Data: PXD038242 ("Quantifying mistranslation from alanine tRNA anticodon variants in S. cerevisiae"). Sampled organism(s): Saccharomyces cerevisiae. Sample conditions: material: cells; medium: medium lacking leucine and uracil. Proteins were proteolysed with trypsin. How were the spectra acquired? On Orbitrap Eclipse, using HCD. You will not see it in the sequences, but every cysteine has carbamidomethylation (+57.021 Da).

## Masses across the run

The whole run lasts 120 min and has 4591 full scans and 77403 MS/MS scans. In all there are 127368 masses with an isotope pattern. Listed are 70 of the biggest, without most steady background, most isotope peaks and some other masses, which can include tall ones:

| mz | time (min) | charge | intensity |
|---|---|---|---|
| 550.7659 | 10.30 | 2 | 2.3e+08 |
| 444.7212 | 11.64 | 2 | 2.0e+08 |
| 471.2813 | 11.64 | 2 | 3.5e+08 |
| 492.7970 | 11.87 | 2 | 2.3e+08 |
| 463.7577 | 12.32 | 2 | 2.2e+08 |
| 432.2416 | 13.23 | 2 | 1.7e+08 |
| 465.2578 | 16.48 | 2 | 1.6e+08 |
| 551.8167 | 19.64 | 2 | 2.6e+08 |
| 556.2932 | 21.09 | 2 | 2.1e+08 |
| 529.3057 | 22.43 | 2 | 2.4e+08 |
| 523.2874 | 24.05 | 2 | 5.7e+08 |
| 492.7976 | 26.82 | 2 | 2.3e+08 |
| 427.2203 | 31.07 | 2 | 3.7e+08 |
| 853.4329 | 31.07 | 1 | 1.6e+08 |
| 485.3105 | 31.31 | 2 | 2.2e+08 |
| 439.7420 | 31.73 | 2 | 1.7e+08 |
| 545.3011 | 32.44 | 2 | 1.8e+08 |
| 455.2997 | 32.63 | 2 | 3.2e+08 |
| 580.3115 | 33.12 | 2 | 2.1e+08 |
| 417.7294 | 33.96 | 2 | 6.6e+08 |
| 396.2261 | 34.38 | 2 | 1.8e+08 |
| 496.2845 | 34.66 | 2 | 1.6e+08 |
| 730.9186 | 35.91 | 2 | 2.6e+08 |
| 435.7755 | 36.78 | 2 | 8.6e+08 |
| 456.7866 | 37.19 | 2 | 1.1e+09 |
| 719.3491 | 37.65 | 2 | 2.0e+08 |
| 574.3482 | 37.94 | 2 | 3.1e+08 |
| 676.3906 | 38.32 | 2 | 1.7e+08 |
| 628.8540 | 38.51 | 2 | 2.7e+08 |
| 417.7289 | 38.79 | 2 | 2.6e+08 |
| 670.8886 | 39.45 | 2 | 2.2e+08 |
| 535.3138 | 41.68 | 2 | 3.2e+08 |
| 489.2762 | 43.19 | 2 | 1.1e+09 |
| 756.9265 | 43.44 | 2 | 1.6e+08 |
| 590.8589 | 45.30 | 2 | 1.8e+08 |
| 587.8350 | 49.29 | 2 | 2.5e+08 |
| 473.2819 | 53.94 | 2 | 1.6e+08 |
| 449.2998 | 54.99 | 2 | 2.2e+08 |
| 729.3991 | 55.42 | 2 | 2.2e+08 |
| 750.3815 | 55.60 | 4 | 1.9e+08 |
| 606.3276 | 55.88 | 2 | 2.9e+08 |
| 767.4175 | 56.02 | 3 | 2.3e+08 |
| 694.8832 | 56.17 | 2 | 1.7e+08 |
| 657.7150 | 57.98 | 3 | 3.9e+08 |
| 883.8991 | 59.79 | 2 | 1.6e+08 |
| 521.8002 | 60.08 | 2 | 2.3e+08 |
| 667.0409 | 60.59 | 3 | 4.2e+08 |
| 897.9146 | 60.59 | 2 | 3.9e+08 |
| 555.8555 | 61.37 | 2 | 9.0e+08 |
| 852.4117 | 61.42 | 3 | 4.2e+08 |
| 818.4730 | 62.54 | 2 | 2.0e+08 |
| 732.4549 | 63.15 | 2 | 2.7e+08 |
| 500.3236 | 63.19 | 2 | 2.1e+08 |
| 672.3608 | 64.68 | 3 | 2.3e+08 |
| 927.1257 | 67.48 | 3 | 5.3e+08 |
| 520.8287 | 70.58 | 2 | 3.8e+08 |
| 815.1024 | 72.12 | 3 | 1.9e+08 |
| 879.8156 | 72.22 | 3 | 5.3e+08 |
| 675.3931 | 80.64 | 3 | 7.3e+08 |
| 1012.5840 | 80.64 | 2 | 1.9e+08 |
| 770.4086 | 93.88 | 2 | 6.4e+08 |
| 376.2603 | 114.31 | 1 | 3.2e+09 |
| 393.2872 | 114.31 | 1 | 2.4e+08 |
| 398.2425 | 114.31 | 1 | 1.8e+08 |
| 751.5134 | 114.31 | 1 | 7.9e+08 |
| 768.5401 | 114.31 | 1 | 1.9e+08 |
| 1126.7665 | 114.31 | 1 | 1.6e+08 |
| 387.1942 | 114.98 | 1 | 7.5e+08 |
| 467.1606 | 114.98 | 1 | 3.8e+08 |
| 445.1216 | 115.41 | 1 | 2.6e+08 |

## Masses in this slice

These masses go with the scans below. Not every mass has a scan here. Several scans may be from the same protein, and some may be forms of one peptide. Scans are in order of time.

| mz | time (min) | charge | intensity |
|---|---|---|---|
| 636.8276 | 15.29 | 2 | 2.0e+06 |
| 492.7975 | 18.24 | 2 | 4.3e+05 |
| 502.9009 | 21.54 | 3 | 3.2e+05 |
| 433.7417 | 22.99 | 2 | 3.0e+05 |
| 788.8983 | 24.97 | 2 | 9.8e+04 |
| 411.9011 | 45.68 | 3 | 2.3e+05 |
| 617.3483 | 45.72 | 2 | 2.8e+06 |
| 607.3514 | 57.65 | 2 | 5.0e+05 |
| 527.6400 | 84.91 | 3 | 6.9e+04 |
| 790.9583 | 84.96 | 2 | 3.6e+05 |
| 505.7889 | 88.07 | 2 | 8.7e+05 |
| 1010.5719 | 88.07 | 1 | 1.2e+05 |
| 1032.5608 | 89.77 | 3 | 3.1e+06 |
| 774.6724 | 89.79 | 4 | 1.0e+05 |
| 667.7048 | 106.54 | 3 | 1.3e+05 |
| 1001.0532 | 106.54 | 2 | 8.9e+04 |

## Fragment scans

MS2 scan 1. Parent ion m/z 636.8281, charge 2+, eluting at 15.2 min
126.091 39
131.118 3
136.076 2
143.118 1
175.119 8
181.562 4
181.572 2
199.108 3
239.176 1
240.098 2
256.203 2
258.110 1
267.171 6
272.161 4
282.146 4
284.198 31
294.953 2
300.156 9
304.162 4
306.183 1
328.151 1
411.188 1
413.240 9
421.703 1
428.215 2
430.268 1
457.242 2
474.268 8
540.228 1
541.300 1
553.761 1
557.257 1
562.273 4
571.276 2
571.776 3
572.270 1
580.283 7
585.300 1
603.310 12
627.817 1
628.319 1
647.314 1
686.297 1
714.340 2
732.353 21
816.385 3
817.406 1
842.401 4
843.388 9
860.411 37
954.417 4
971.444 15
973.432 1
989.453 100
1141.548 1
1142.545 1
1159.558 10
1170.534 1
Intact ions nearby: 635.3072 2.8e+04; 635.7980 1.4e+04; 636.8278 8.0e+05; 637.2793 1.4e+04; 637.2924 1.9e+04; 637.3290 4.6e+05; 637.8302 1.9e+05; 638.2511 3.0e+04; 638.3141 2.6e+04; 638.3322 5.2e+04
Identified fragments: 175.12 is y1; 304.16 is y2; 474.27 is y3; 603.31 is y4; 732.35 is y5; 860.41 is y6; 989.45 is y7; 1159.56 is y8; 580.28 is y8^2; 284.20 is b2; 413.24 is b3; 541.30 is b4; 457.24 is y3-NH3; 585.30 is y4-H2O; 714.34 is y5-H2O; 842.40 is y6-H2O; 843.39 is y6-NH3; 421.70 is y6-H2O^2; 971.44 is y7-H2O; 1141.55 is y8-H2O; 571.28 is y8-H2O^2; 571.78 is y8-NH3^2; 267.17 is b2-NH3; 256.20 is a2; 627.82 is p-H2O^2; 240.10 is internal EQ-H2O; 258.11 is internal EQ; 272.16 is internal K[+42.0106]E-CO; 282.15 is internal K[+42.0106]E-H2O; 300.16 is internal K[+42.0106]E; 428.22 is internal K[+42.0106]EQ; 557.26 is internal K[+42.0106]EQE; 126.09 is imm(K(ac)-NH3); 143.12 is imm(K(ac)); 628.32 is p-H2O^2 M+1; 1142.55 is y8-H2O M+1
Matches:
#1 LK[+42.0106]EQEEK[+42.0106]ER 90%

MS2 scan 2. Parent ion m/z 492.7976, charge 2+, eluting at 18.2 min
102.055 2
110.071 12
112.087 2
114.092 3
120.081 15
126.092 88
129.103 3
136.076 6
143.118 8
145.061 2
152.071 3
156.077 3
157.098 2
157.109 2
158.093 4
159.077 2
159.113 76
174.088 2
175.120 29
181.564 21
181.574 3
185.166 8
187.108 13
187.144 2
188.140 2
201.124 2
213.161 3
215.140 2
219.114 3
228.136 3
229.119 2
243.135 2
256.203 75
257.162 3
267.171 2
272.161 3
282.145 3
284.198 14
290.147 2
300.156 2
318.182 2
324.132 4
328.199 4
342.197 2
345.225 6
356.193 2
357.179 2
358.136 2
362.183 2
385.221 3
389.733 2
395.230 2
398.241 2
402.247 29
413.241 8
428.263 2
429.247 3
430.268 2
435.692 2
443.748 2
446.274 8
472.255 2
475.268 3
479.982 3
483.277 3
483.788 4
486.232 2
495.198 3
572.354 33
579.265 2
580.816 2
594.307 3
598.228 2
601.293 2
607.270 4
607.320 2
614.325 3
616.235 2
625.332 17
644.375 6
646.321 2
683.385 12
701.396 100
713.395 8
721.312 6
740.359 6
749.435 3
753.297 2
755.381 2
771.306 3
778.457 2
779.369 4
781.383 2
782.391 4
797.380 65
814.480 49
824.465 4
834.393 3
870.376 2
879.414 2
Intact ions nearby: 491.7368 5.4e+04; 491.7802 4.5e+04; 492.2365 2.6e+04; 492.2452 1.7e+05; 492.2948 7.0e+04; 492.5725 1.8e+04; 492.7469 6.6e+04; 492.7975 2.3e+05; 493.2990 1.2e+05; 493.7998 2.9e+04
Identified fragments: 175.12 is y1; 345.23 is y3; 572.35 is y5; 701.40 is y6; 814.48 is y7; 284.20 is b2; 413.24 is b3; 157.11 is y1-H2O; 158.09 is y1-NH3; 328.20 is y3-NH3; 683.39 is y6-H2O; 342.20 is y6-H2O^2; 267.17 is b2-NH3; 395.23 is b3-H2O; 143.12 is a1; 256.20 is a2; 483.79 is p-H2O^2; 357.18 is internal EIN; 398.24 is internal INIG; 102.06 is imm(E); 112.09 is imm(R-NH3); 126.09 is imm(K(ac)-NH3)
Matches:
#1 K[+42.0106]LEINIGR 70%

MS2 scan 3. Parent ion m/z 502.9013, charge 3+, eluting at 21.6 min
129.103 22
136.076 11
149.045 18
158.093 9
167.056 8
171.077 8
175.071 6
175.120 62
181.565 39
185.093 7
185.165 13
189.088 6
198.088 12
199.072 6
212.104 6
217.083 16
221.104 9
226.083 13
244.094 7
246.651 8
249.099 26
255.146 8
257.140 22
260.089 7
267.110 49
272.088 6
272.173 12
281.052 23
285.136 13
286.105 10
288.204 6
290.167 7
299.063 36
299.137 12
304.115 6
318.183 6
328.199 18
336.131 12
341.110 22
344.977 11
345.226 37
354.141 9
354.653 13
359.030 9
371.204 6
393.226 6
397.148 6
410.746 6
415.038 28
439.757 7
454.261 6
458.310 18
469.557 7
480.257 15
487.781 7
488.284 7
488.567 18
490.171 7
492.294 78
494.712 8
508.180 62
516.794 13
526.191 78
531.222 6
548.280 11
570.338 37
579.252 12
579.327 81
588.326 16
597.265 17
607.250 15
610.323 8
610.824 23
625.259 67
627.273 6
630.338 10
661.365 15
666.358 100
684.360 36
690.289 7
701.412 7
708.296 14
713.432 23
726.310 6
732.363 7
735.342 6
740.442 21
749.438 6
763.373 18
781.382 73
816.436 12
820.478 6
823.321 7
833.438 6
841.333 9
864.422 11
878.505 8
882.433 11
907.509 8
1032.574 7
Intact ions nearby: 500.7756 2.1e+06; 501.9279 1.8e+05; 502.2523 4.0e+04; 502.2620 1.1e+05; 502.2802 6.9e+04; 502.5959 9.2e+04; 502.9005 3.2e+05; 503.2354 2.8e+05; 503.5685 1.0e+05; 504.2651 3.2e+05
Identified fragments: 175.12 is y1; 345.23 is y2; 492.29 is y3; 246.65 is y3^2; 579.33 is y4; 290.17 is y4^2; 666.36 is y5; 781.38 is y6; 882.43 is y7; 267.11 is b2; 354.14 is b3; 526.19 is b5; 625.26 is b6; 726.31 is b7; 841.33 is b8; 158.09 is y1-NH3; 328.20 is y2-NH3; 763.37 is y6-H2O; 864.42 is y7-H2O; 249.10 is b2-H2O; 336.13 is b3-H2O; 508.18 is b5-H2O; 607.25 is b6-H2O; 708.30 is b7-H2O; 354.65 is b7-H2O^2; 823.32 is b8-H2O; 597.27 is a6; 175.07 is internal SS; 189.09 is internal TD-CO; 199.07 is internal TD-H2O; 217.08 is internal TD; 260.09 is internal SGD; 286.11 is internal TDS-H2O; 304.12 is internal TDS; 318.18 is internal FK[+42.0106]; 397.15 is internal HSGD
Matches:
#1 EHSGDVTDSSFK[+42.0106]R 99%

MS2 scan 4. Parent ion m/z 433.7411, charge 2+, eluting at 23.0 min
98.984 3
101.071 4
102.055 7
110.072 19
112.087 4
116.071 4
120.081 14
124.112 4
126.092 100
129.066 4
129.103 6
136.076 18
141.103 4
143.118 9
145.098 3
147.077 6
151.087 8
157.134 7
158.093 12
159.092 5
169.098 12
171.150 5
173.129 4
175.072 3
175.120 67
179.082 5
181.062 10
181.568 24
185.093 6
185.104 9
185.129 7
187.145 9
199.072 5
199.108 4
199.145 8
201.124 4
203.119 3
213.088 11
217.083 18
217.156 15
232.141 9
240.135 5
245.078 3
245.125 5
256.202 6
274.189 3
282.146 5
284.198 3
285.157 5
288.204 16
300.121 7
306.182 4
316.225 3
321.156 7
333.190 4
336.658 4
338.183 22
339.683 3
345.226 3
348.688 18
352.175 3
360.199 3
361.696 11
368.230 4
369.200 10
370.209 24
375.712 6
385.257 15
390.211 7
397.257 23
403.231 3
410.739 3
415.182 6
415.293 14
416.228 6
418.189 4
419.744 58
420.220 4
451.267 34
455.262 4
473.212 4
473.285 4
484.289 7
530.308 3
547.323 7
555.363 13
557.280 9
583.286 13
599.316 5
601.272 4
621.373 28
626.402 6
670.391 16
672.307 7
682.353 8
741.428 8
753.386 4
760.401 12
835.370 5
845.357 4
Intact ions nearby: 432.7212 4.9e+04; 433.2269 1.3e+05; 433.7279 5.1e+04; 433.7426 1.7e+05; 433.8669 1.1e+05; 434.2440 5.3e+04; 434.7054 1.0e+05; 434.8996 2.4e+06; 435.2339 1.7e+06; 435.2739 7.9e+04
Identified fragments: 175.12 is y1; 333.19 is y3; 420.22 is y4; 583.29 is y5; 682.35 is y6; 753.39 is y7; 185.13 is b2; 284.20 is b3; 158.09 is y1-NH3; 245.13 is y2-NH3; 157.13 is a2; 256.20 is a3; 112.09 is imm(R-NH3); 136.08 is imm(Y)
Matches:
#1 LAVYSASR 99%

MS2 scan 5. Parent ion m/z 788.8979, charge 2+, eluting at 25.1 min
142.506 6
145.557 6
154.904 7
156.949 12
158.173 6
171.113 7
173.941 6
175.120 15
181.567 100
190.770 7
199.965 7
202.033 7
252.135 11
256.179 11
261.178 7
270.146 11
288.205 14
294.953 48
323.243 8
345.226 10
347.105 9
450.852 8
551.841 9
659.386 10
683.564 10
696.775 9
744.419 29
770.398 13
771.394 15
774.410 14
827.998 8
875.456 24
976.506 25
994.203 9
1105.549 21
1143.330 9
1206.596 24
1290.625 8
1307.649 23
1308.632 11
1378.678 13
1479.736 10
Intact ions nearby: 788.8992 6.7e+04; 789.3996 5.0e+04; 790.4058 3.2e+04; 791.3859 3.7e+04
Identified fragments: 175.12 is y1; 345.23 is y3; 659.39 is y7; 774.41 is y8; 875.46 is y9; 976.51 is y10; 1105.55 is y11; 1206.60 is y12; 1307.65 is y13; 1378.68 is y14; 1479.74 is y15; 270.15 is b3; 256.18 is y2-H2O; 1290.63 is y13-NH3; 252.14 is b3-H2O; 171.11 is a2
Matches:
#1 PTATTETTDATAAAVR 99%

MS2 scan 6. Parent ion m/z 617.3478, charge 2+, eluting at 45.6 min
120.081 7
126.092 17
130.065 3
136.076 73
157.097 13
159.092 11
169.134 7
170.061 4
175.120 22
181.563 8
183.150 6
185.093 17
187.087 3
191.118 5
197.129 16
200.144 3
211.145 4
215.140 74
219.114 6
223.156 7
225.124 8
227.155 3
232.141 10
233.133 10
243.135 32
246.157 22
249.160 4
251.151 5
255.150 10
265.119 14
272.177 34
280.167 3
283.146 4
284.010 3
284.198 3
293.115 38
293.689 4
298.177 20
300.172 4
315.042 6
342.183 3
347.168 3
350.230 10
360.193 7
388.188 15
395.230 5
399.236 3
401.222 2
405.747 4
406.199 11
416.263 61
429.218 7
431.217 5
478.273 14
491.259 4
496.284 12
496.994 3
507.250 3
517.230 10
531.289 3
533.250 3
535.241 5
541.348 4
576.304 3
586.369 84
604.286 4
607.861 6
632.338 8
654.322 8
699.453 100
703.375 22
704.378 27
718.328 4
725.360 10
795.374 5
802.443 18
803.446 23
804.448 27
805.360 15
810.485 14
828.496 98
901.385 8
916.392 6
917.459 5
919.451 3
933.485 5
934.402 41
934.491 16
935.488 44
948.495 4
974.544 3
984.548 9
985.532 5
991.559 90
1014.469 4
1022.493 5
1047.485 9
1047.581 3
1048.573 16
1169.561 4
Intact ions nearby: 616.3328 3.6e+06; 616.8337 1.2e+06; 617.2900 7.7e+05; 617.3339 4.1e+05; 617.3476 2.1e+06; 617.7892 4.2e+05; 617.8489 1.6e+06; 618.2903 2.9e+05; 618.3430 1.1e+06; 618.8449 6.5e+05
Identified fragments: 175.12 is y1; 246.16 is y2; 416.26 is y3; 586.37 is y4; 293.69 is y4^2; 699.45 is y5; 350.23 is y5^2; 828.50 is y6; 991.56 is y7; 496.28 is y7^2; 243.14 is b2; 406.20 is b3; 535.24 is b4; 399.24 is y3-NH3; 810.49 is y6-H2O; 405.75 is y6-H2O^2; 225.12 is b2-H2O; 388.19 is b3-H2O; 517.23 is b4-H2O; 215.14 is a2; 507.25 is a4; 265.12 is internal YE-CO; 284.20 is internal LK[+42.0106]; 293.12 is internal YE; 576.30 is internal YELK[+42.0106]; 126.09 is imm(K(ac)-NH3); 136.08 is imm(Y)
Matches:
#1 ELYELK[+42.0106]K[+42.0106]AR 90%

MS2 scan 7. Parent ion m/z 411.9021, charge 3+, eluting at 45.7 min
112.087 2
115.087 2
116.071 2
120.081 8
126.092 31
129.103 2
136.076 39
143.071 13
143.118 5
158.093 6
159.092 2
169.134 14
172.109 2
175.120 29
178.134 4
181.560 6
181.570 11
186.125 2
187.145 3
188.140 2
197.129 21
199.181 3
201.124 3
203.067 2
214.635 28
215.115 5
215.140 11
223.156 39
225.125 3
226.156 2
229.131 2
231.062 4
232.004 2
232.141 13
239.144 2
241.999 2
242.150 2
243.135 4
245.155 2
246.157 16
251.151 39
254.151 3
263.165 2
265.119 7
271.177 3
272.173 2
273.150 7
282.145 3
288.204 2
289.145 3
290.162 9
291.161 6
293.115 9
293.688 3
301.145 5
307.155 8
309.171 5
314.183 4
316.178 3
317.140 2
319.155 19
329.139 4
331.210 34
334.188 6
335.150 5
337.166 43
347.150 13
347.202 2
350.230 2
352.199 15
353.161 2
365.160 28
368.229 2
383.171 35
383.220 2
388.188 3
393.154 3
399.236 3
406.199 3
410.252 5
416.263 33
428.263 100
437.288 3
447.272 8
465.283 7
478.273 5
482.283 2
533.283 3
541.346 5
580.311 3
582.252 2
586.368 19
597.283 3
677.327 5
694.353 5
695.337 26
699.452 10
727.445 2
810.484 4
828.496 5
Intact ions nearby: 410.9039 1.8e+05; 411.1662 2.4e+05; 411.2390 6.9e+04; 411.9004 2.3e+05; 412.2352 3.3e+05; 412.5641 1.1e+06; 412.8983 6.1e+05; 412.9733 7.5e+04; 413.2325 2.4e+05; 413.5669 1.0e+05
Same neutral mass as scan 6, at another charge and at about the same time. Shared peaks include scan 6's y1, y2, y3, y4, y4^2, y5, y5^2 and y6.
Identified fragments: 175.12 is y1; 246.16 is y2; 416.26 is y3; 586.37 is y4; 293.69 is y4^2; 699.45 is y5; 350.23 is y5^2; 828.50 is y6; 243.14 is b2; 406.20 is b3; 158.09 is y1-NH3; 229.13 is y2-NH3; 399.24 is y3-NH3; 810.48 is y6-H2O; 225.13 is b2-H2O; 388.19 is b3-H2O; 215.14 is a2; 112.09 is imm(R-NH3); 126.09 is imm(K(ac)-NH3); 136.08 is imm(Y); 143.12 is imm(K(ac))
Matches:
#1 ELYELK[+42.0106]K[+42.0106]AR 90%

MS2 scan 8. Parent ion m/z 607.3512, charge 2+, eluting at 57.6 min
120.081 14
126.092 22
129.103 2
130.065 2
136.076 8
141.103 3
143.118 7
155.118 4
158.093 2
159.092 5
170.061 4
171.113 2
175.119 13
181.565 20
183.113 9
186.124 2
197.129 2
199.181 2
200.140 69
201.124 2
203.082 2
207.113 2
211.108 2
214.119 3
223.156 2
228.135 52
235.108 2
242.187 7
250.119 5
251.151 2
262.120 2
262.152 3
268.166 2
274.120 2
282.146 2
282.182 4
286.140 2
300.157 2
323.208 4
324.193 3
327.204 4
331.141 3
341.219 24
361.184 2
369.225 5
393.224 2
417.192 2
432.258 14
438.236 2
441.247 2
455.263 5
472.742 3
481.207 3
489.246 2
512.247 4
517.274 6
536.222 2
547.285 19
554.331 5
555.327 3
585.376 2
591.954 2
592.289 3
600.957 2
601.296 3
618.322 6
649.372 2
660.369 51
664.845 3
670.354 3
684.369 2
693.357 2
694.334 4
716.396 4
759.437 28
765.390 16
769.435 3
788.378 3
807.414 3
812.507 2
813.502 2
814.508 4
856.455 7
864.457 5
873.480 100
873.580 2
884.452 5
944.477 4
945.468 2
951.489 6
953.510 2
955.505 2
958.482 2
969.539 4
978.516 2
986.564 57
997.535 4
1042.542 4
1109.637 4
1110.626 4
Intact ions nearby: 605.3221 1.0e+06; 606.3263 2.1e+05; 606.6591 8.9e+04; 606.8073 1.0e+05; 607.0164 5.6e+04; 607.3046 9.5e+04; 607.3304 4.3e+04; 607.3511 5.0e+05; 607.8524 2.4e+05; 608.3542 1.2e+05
Identified fragments: 175.12 is y1; 262.15 is y2; 432.26 is y3; 547.29 is y4; 660.37 is y5; 759.44 is y6; 873.48 is y7; 986.56 is y8; 228.14 is b2; 341.22 is b3; 455.26 is b4; 554.33 is b5; 158.09 is y1-NH3; 856.46 is y7-NH3; 969.54 is y8-NH3; 211.11 is b2-NH3; 323.21 is b3-H2O; 324.19 is b3-NH3; 438.24 is b4-NH3; 200.14 is a2; 186.12 is internal NV-CO; 214.12 is internal NV; 286.14 is internal DK[+42.0106]; 327.20 is internal INV; 126.09 is imm(K(ac)-NH3); 143.12 is imm(K(ac))
Matches:
#1 NLINVIDK[+42.0106]SR 99%

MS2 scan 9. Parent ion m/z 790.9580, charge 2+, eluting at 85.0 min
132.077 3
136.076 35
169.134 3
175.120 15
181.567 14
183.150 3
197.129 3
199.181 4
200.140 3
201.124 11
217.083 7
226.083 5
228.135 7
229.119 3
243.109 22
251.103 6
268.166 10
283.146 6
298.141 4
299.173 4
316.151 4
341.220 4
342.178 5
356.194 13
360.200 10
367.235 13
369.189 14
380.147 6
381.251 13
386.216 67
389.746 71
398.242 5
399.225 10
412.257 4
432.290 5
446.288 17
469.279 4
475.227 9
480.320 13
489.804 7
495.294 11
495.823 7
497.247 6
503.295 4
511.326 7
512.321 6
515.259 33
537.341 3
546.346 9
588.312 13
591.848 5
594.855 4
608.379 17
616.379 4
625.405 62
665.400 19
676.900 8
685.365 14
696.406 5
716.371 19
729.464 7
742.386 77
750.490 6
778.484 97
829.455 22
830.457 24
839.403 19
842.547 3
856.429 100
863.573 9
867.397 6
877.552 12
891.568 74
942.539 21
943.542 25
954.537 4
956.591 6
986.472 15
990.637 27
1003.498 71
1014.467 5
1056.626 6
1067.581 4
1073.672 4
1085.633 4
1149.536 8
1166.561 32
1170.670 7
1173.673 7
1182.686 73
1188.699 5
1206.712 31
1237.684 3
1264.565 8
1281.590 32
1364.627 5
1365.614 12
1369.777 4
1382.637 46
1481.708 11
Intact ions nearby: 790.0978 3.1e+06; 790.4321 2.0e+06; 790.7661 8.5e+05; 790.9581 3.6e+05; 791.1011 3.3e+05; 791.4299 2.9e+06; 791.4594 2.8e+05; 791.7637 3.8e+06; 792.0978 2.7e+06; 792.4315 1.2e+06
Identified fragments: 175.12 is y1; 503.30 is y4; 616.38 is y5; 729.46 is y6; 842.55 is y7; 956.59 is y8; 1085.63 is y9; 1182.69 is y10; 591.85 is y10^2; 676.90 is y11^2; 229.12 is b2; 399.23 is b3; 201.12 is a2
Matches:
#1 DIK[+42.0106]PENILLNITR 90%

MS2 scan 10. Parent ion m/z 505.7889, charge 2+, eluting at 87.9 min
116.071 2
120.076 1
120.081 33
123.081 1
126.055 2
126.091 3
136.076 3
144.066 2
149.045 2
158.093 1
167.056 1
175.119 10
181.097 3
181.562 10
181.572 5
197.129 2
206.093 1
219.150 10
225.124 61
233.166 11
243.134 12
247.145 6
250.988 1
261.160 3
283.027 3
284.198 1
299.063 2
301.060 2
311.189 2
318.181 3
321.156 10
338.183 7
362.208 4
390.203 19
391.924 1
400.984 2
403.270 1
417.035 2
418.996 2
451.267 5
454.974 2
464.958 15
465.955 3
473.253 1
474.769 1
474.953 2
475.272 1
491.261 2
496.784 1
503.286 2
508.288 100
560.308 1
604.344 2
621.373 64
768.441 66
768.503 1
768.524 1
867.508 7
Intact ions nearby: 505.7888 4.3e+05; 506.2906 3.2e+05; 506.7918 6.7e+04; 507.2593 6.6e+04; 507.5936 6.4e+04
Identified fragments: 175.12 is y1; 338.18 is y2; 451.27 is y3; 508.29 is y4; 621.37 is y5; 311.19 is y5^2; 768.44 is y6; 867.51 is y7; 144.07 is b1; 243.13 is b2; 390.20 is b3; 503.29 is b4; 560.31 is b5; 158.09 is y1-NH3; 321.16 is y2-NH3; 491.26 is y4-NH3; 604.34 is y5-NH3; 225.12 is b2-H2O; 116.07 is a1; 362.21 is a3; 496.78 is p-H2O^2; 219.15 is internal VF-CO; 233.17 is internal FL-CO; 247.15 is internal VF; 261.16 is internal FL; 284.20 is internal LGI; 318.18 is internal FLG; 120.08 is imm(F); 136.08 is imm(Y)
Matches:
#1 [+42.0106]-TVFLGIYR 99%

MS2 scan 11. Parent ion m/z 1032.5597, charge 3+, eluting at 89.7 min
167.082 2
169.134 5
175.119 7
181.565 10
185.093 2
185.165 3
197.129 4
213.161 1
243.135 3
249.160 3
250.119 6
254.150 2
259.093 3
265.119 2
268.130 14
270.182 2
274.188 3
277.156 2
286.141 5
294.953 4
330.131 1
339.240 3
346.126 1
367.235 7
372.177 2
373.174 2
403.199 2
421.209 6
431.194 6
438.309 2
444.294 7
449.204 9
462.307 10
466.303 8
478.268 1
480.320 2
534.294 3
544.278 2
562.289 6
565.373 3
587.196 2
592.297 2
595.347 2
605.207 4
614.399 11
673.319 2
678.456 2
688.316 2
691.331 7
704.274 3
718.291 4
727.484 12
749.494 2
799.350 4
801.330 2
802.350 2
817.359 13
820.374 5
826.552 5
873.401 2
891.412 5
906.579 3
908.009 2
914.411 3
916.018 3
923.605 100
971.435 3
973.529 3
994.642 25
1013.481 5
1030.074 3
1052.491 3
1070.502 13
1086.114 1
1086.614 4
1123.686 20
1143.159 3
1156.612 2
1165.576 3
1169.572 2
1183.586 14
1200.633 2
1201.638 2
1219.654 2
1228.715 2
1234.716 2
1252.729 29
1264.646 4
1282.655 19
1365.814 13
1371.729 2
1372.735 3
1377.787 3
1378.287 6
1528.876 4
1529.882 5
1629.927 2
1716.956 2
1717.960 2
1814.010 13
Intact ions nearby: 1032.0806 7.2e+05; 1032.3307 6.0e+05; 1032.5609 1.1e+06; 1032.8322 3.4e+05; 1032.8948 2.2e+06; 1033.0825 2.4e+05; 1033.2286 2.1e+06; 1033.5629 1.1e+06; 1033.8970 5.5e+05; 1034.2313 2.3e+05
Identified fragments: 175.12 is y1; 274.19 is y2; 444.29 is y3; 614.40 is y4; 727.48 is y5; 826.55 is y6; 923.61 is y7; 462.31 is y7^2; 994.64 is y8; 1123.69 is y9; 1252.73 is y10; 1365.81 is y11; 1528.88 is y12; 1629.93 is y13; 1716.96 is y14; 1814.01 is y15; 213.16 is b2; 270.18 is b3; 688.32 is b7; 817.36 is b8; 914.41 is b9; 1013.48 is b10; 1070.50 is b11; 1183.59 is b12; 1282.66 is b13; 906.58 is y7-NH3; 1234.72 is y10-H2O; 799.35 is b8-H2O; 1052.49 is b11-H2O; 1165.58 is b12-H2O; 1264.65 is b13-H2O; 185.17 is a2; 167.08 is internal PS-H2O; 169.13 is internal PV-CO; 185.09 is internal PS; 197.13 is internal PV; 243.14 is internal IE; 249.16 is internal YI-CO; 254.15 is internal PVG; 259.09 is internal EE; 265.12 is internal TY; 268.13 is internal PST-H2O; 277.16 is internal YI; 286.14 is internal PST; 330.13 is internal EEA; 346.13 is internal SEE; 367.24 is internal PVGL; 372.18 is internal IEE; 373.17 is internal IGSD; 449.20 is internal PSTY; 466.30 is internal PVGLV; 480.32 is internal PVLK[+42.0106]; 562.29 is internal PSTYI; 691.33 is internal PSTYIE; 749.49 is internal PVLK[+42.0106]K[+42.0106]V; 1529.88 is y12 M+1; 1717.96 is y14 M+1
Matches:
#1 VIGSDSEEPVGLVPSTYIEEAPVLK[+42.0106]K[+42.0106]VR 90%

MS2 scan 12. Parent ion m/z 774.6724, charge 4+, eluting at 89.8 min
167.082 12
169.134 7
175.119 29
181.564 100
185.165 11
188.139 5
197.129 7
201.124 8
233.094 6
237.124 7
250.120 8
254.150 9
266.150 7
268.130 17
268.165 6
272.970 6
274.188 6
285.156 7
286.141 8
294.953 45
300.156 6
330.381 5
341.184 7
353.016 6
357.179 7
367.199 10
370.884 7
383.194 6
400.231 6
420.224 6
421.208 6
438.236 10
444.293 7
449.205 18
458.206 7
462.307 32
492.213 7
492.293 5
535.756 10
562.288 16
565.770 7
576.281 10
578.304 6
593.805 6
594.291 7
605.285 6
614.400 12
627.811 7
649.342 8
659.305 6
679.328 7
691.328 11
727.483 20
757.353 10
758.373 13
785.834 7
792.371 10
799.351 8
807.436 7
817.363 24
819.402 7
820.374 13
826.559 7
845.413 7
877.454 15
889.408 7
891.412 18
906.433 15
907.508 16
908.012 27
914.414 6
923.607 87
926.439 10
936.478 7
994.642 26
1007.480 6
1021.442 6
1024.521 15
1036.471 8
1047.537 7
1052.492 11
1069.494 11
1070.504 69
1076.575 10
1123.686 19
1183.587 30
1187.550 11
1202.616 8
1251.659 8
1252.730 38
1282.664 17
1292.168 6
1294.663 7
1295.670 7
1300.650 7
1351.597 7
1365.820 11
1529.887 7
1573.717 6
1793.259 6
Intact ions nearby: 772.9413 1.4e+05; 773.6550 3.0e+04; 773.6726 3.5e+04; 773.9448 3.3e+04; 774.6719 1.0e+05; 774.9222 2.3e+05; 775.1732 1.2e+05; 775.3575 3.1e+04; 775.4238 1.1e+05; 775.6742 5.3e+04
Same neutral mass as scan 11, at another charge and at about the same time. Shared peaks include scan 11's y5, y6, y7, y7^2, y8, y9, y10 and y11.
Identified fragments: 175.12 is y1; 274.19 is y2; 444.29 is y3; 614.40 is y4; 727.48 is y5; 826.56 is y6; 923.61 is y7; 462.31 is y7^2; 994.64 is y8; 1123.69 is y9; 1252.73 is y10; 1365.82 is y11; 907.51 is y15^2; 817.36 is b8; 914.41 is b9; 1070.50 is b11; 1183.59 is b12; 1282.66 is b13; 799.35 is b8-H2O; 1052.49 is b11-H2O; 185.17 is a2; 254.15 is internal PVG; 268.13 is internal PST-H2O; 268.17 is internal APV; 286.14 is internal PST; 383.19 is internal EPVG; 449.21 is internal PSTY; 562.29 is internal PSTYI; 691.33 is internal PSTYIE; 908.01 is y15^2 M+1
Matches:
#1 VIGSDSEEPVGLVPSTYIEEAPVLK[+42.0106]K[+42.0106]VR 90%

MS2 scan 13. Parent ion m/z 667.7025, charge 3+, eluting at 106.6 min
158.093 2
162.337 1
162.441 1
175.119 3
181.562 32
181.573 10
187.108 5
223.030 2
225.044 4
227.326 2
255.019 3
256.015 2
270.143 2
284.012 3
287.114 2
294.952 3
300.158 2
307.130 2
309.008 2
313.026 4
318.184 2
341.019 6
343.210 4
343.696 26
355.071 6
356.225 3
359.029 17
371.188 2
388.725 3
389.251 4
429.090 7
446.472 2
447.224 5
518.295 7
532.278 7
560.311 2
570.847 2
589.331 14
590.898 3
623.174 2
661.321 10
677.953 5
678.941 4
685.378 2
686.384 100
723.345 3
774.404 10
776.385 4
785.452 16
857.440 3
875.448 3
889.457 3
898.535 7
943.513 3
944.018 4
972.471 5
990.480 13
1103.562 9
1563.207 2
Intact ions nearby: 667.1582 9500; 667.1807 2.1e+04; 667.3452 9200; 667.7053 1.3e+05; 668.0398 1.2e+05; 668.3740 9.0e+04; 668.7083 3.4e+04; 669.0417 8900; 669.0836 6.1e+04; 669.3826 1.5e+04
Identified fragments: 175.12 is y1; 389.25 is y3; 518.30 is y4; 589.33 is y5; 686.38 is y6; 343.70 is y6^2; 785.45 is y7; 898.54 is y8; 532.28 is b4; 661.32 is b5; 774.40 is b6; 875.45 is b7; 990.48 is b8; 1103.56 is b9; 158.09 is y1-NH3; 857.44 is b7-H2O; 972.47 is b8-H2O; 187.11 is a2; 300.16 is internal K[+42.0106]E; 318.18 is internal FK[+42.0106]; 447.22 is internal FK[+42.0106]E; 560.31 is internal FK[+42.0106]EI
Matches:
#1 DVFK[+42.0106]EITDLLVPAELTR 95%
#2 [+42.0106]-DVFKEITDLLVPAELTR 5%
Localization is not certain.

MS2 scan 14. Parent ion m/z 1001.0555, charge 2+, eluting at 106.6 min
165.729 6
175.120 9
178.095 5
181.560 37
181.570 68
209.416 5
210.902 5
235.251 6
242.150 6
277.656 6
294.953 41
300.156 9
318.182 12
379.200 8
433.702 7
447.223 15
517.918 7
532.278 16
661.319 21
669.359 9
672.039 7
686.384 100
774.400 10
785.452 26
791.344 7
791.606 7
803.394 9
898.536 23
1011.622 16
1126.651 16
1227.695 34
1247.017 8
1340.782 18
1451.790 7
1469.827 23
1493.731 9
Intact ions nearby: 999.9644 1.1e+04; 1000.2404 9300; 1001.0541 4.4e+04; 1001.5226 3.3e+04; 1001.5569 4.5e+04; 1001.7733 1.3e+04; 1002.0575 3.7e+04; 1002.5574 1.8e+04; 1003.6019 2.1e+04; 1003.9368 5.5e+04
The same neutral mass as scan 13, in a different charge state and at about the same time. Recurring here: scan 13's b4, b5, b6, y1, y6, y7 and y8.
Identified fragments: 175.12 is y1; 686.38 is y6; 785.45 is y7; 898.54 is y8; 1011.62 is y9; 1126.65 is y10; 1227.70 is y11; 1340.78 is y12; 1469.83 is y13; 532.28 is b4; 661.32 is b5; 774.40 is b6; 669.36 is y6-NH3; 300.16 is internal K[+42.0106]E; 318.18 is internal FK[+42.0106]; 447.22 is internal FK[+42.0106]E
Matches:
#1 DVFK[+42.0106]EITDLLVPAELTR 98%

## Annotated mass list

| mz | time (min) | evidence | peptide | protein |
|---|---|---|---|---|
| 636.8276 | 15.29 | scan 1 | LK[+42.0106]EQEEK[+42.0106]ER | SLA1 |
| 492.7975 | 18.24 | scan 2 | K[+42.0106]LEINIGR (uncertain) | MSR1, if the peptide is right |
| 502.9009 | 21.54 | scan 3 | EHSGDVTDSSFK[+42.0106]R | DUN1 |
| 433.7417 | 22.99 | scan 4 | LAVYSASR | MSR1 |
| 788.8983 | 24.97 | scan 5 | PTATTETTDATAAAVR | SLA1 |
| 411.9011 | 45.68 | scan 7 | ELYELK[+42.0106]K[+42.0106]AR | SLA1 |
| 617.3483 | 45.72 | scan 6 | ELYELK[+42.0106]K[+42.0106]AR | SLA1 |
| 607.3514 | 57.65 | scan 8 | NLINVIDK[+42.0106]SR | DUN1 |
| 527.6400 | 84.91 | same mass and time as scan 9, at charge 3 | DIK[+42.0106]PENILLNITR | DUN1 |
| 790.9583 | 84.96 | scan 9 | DIK[+42.0106]PENILLNITR | DUN1 |
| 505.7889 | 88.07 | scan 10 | [+42.0106]-TVFLGIYR | SLA1 |
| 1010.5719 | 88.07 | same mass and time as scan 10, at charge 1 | [+42.0106]-TVFLGIYR | SLA1 |
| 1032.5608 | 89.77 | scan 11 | VIGSDSEEPVGLVPSTYIEEAPVLK[+42.0106]K[+42.0106]VR | SLA1 |
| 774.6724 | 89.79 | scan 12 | VIGSDSEEPVGLVPSTYIEEAPVLK[+42.0106]K[+42.0106]VR | SLA1 |
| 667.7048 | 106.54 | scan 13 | DVFK[+42.0106]EITDLLVPAELTR (site uncertain) | ORC2 |
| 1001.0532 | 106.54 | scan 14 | DVFK[+42.0106]EITDLLVPAELTR | ORC2 |

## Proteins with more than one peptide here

- Scans 1, 5, 6, 7, 10, 11 and 12: 5 peptides of Actin cytoskeleton-regulatory complex protein SLA1 (SLA1, P32790). These scans cover residues 2-9, 48-75, 201-216, 581-589 and 597-605 of its 1244 residues.
- Scans 3, 8 and 9: 3 peptides of DNA damage response protein kinase DUN1 (DUN1, P39009). These scans cover residues 8-20, 93-102 and 328-340 of its 513 residues.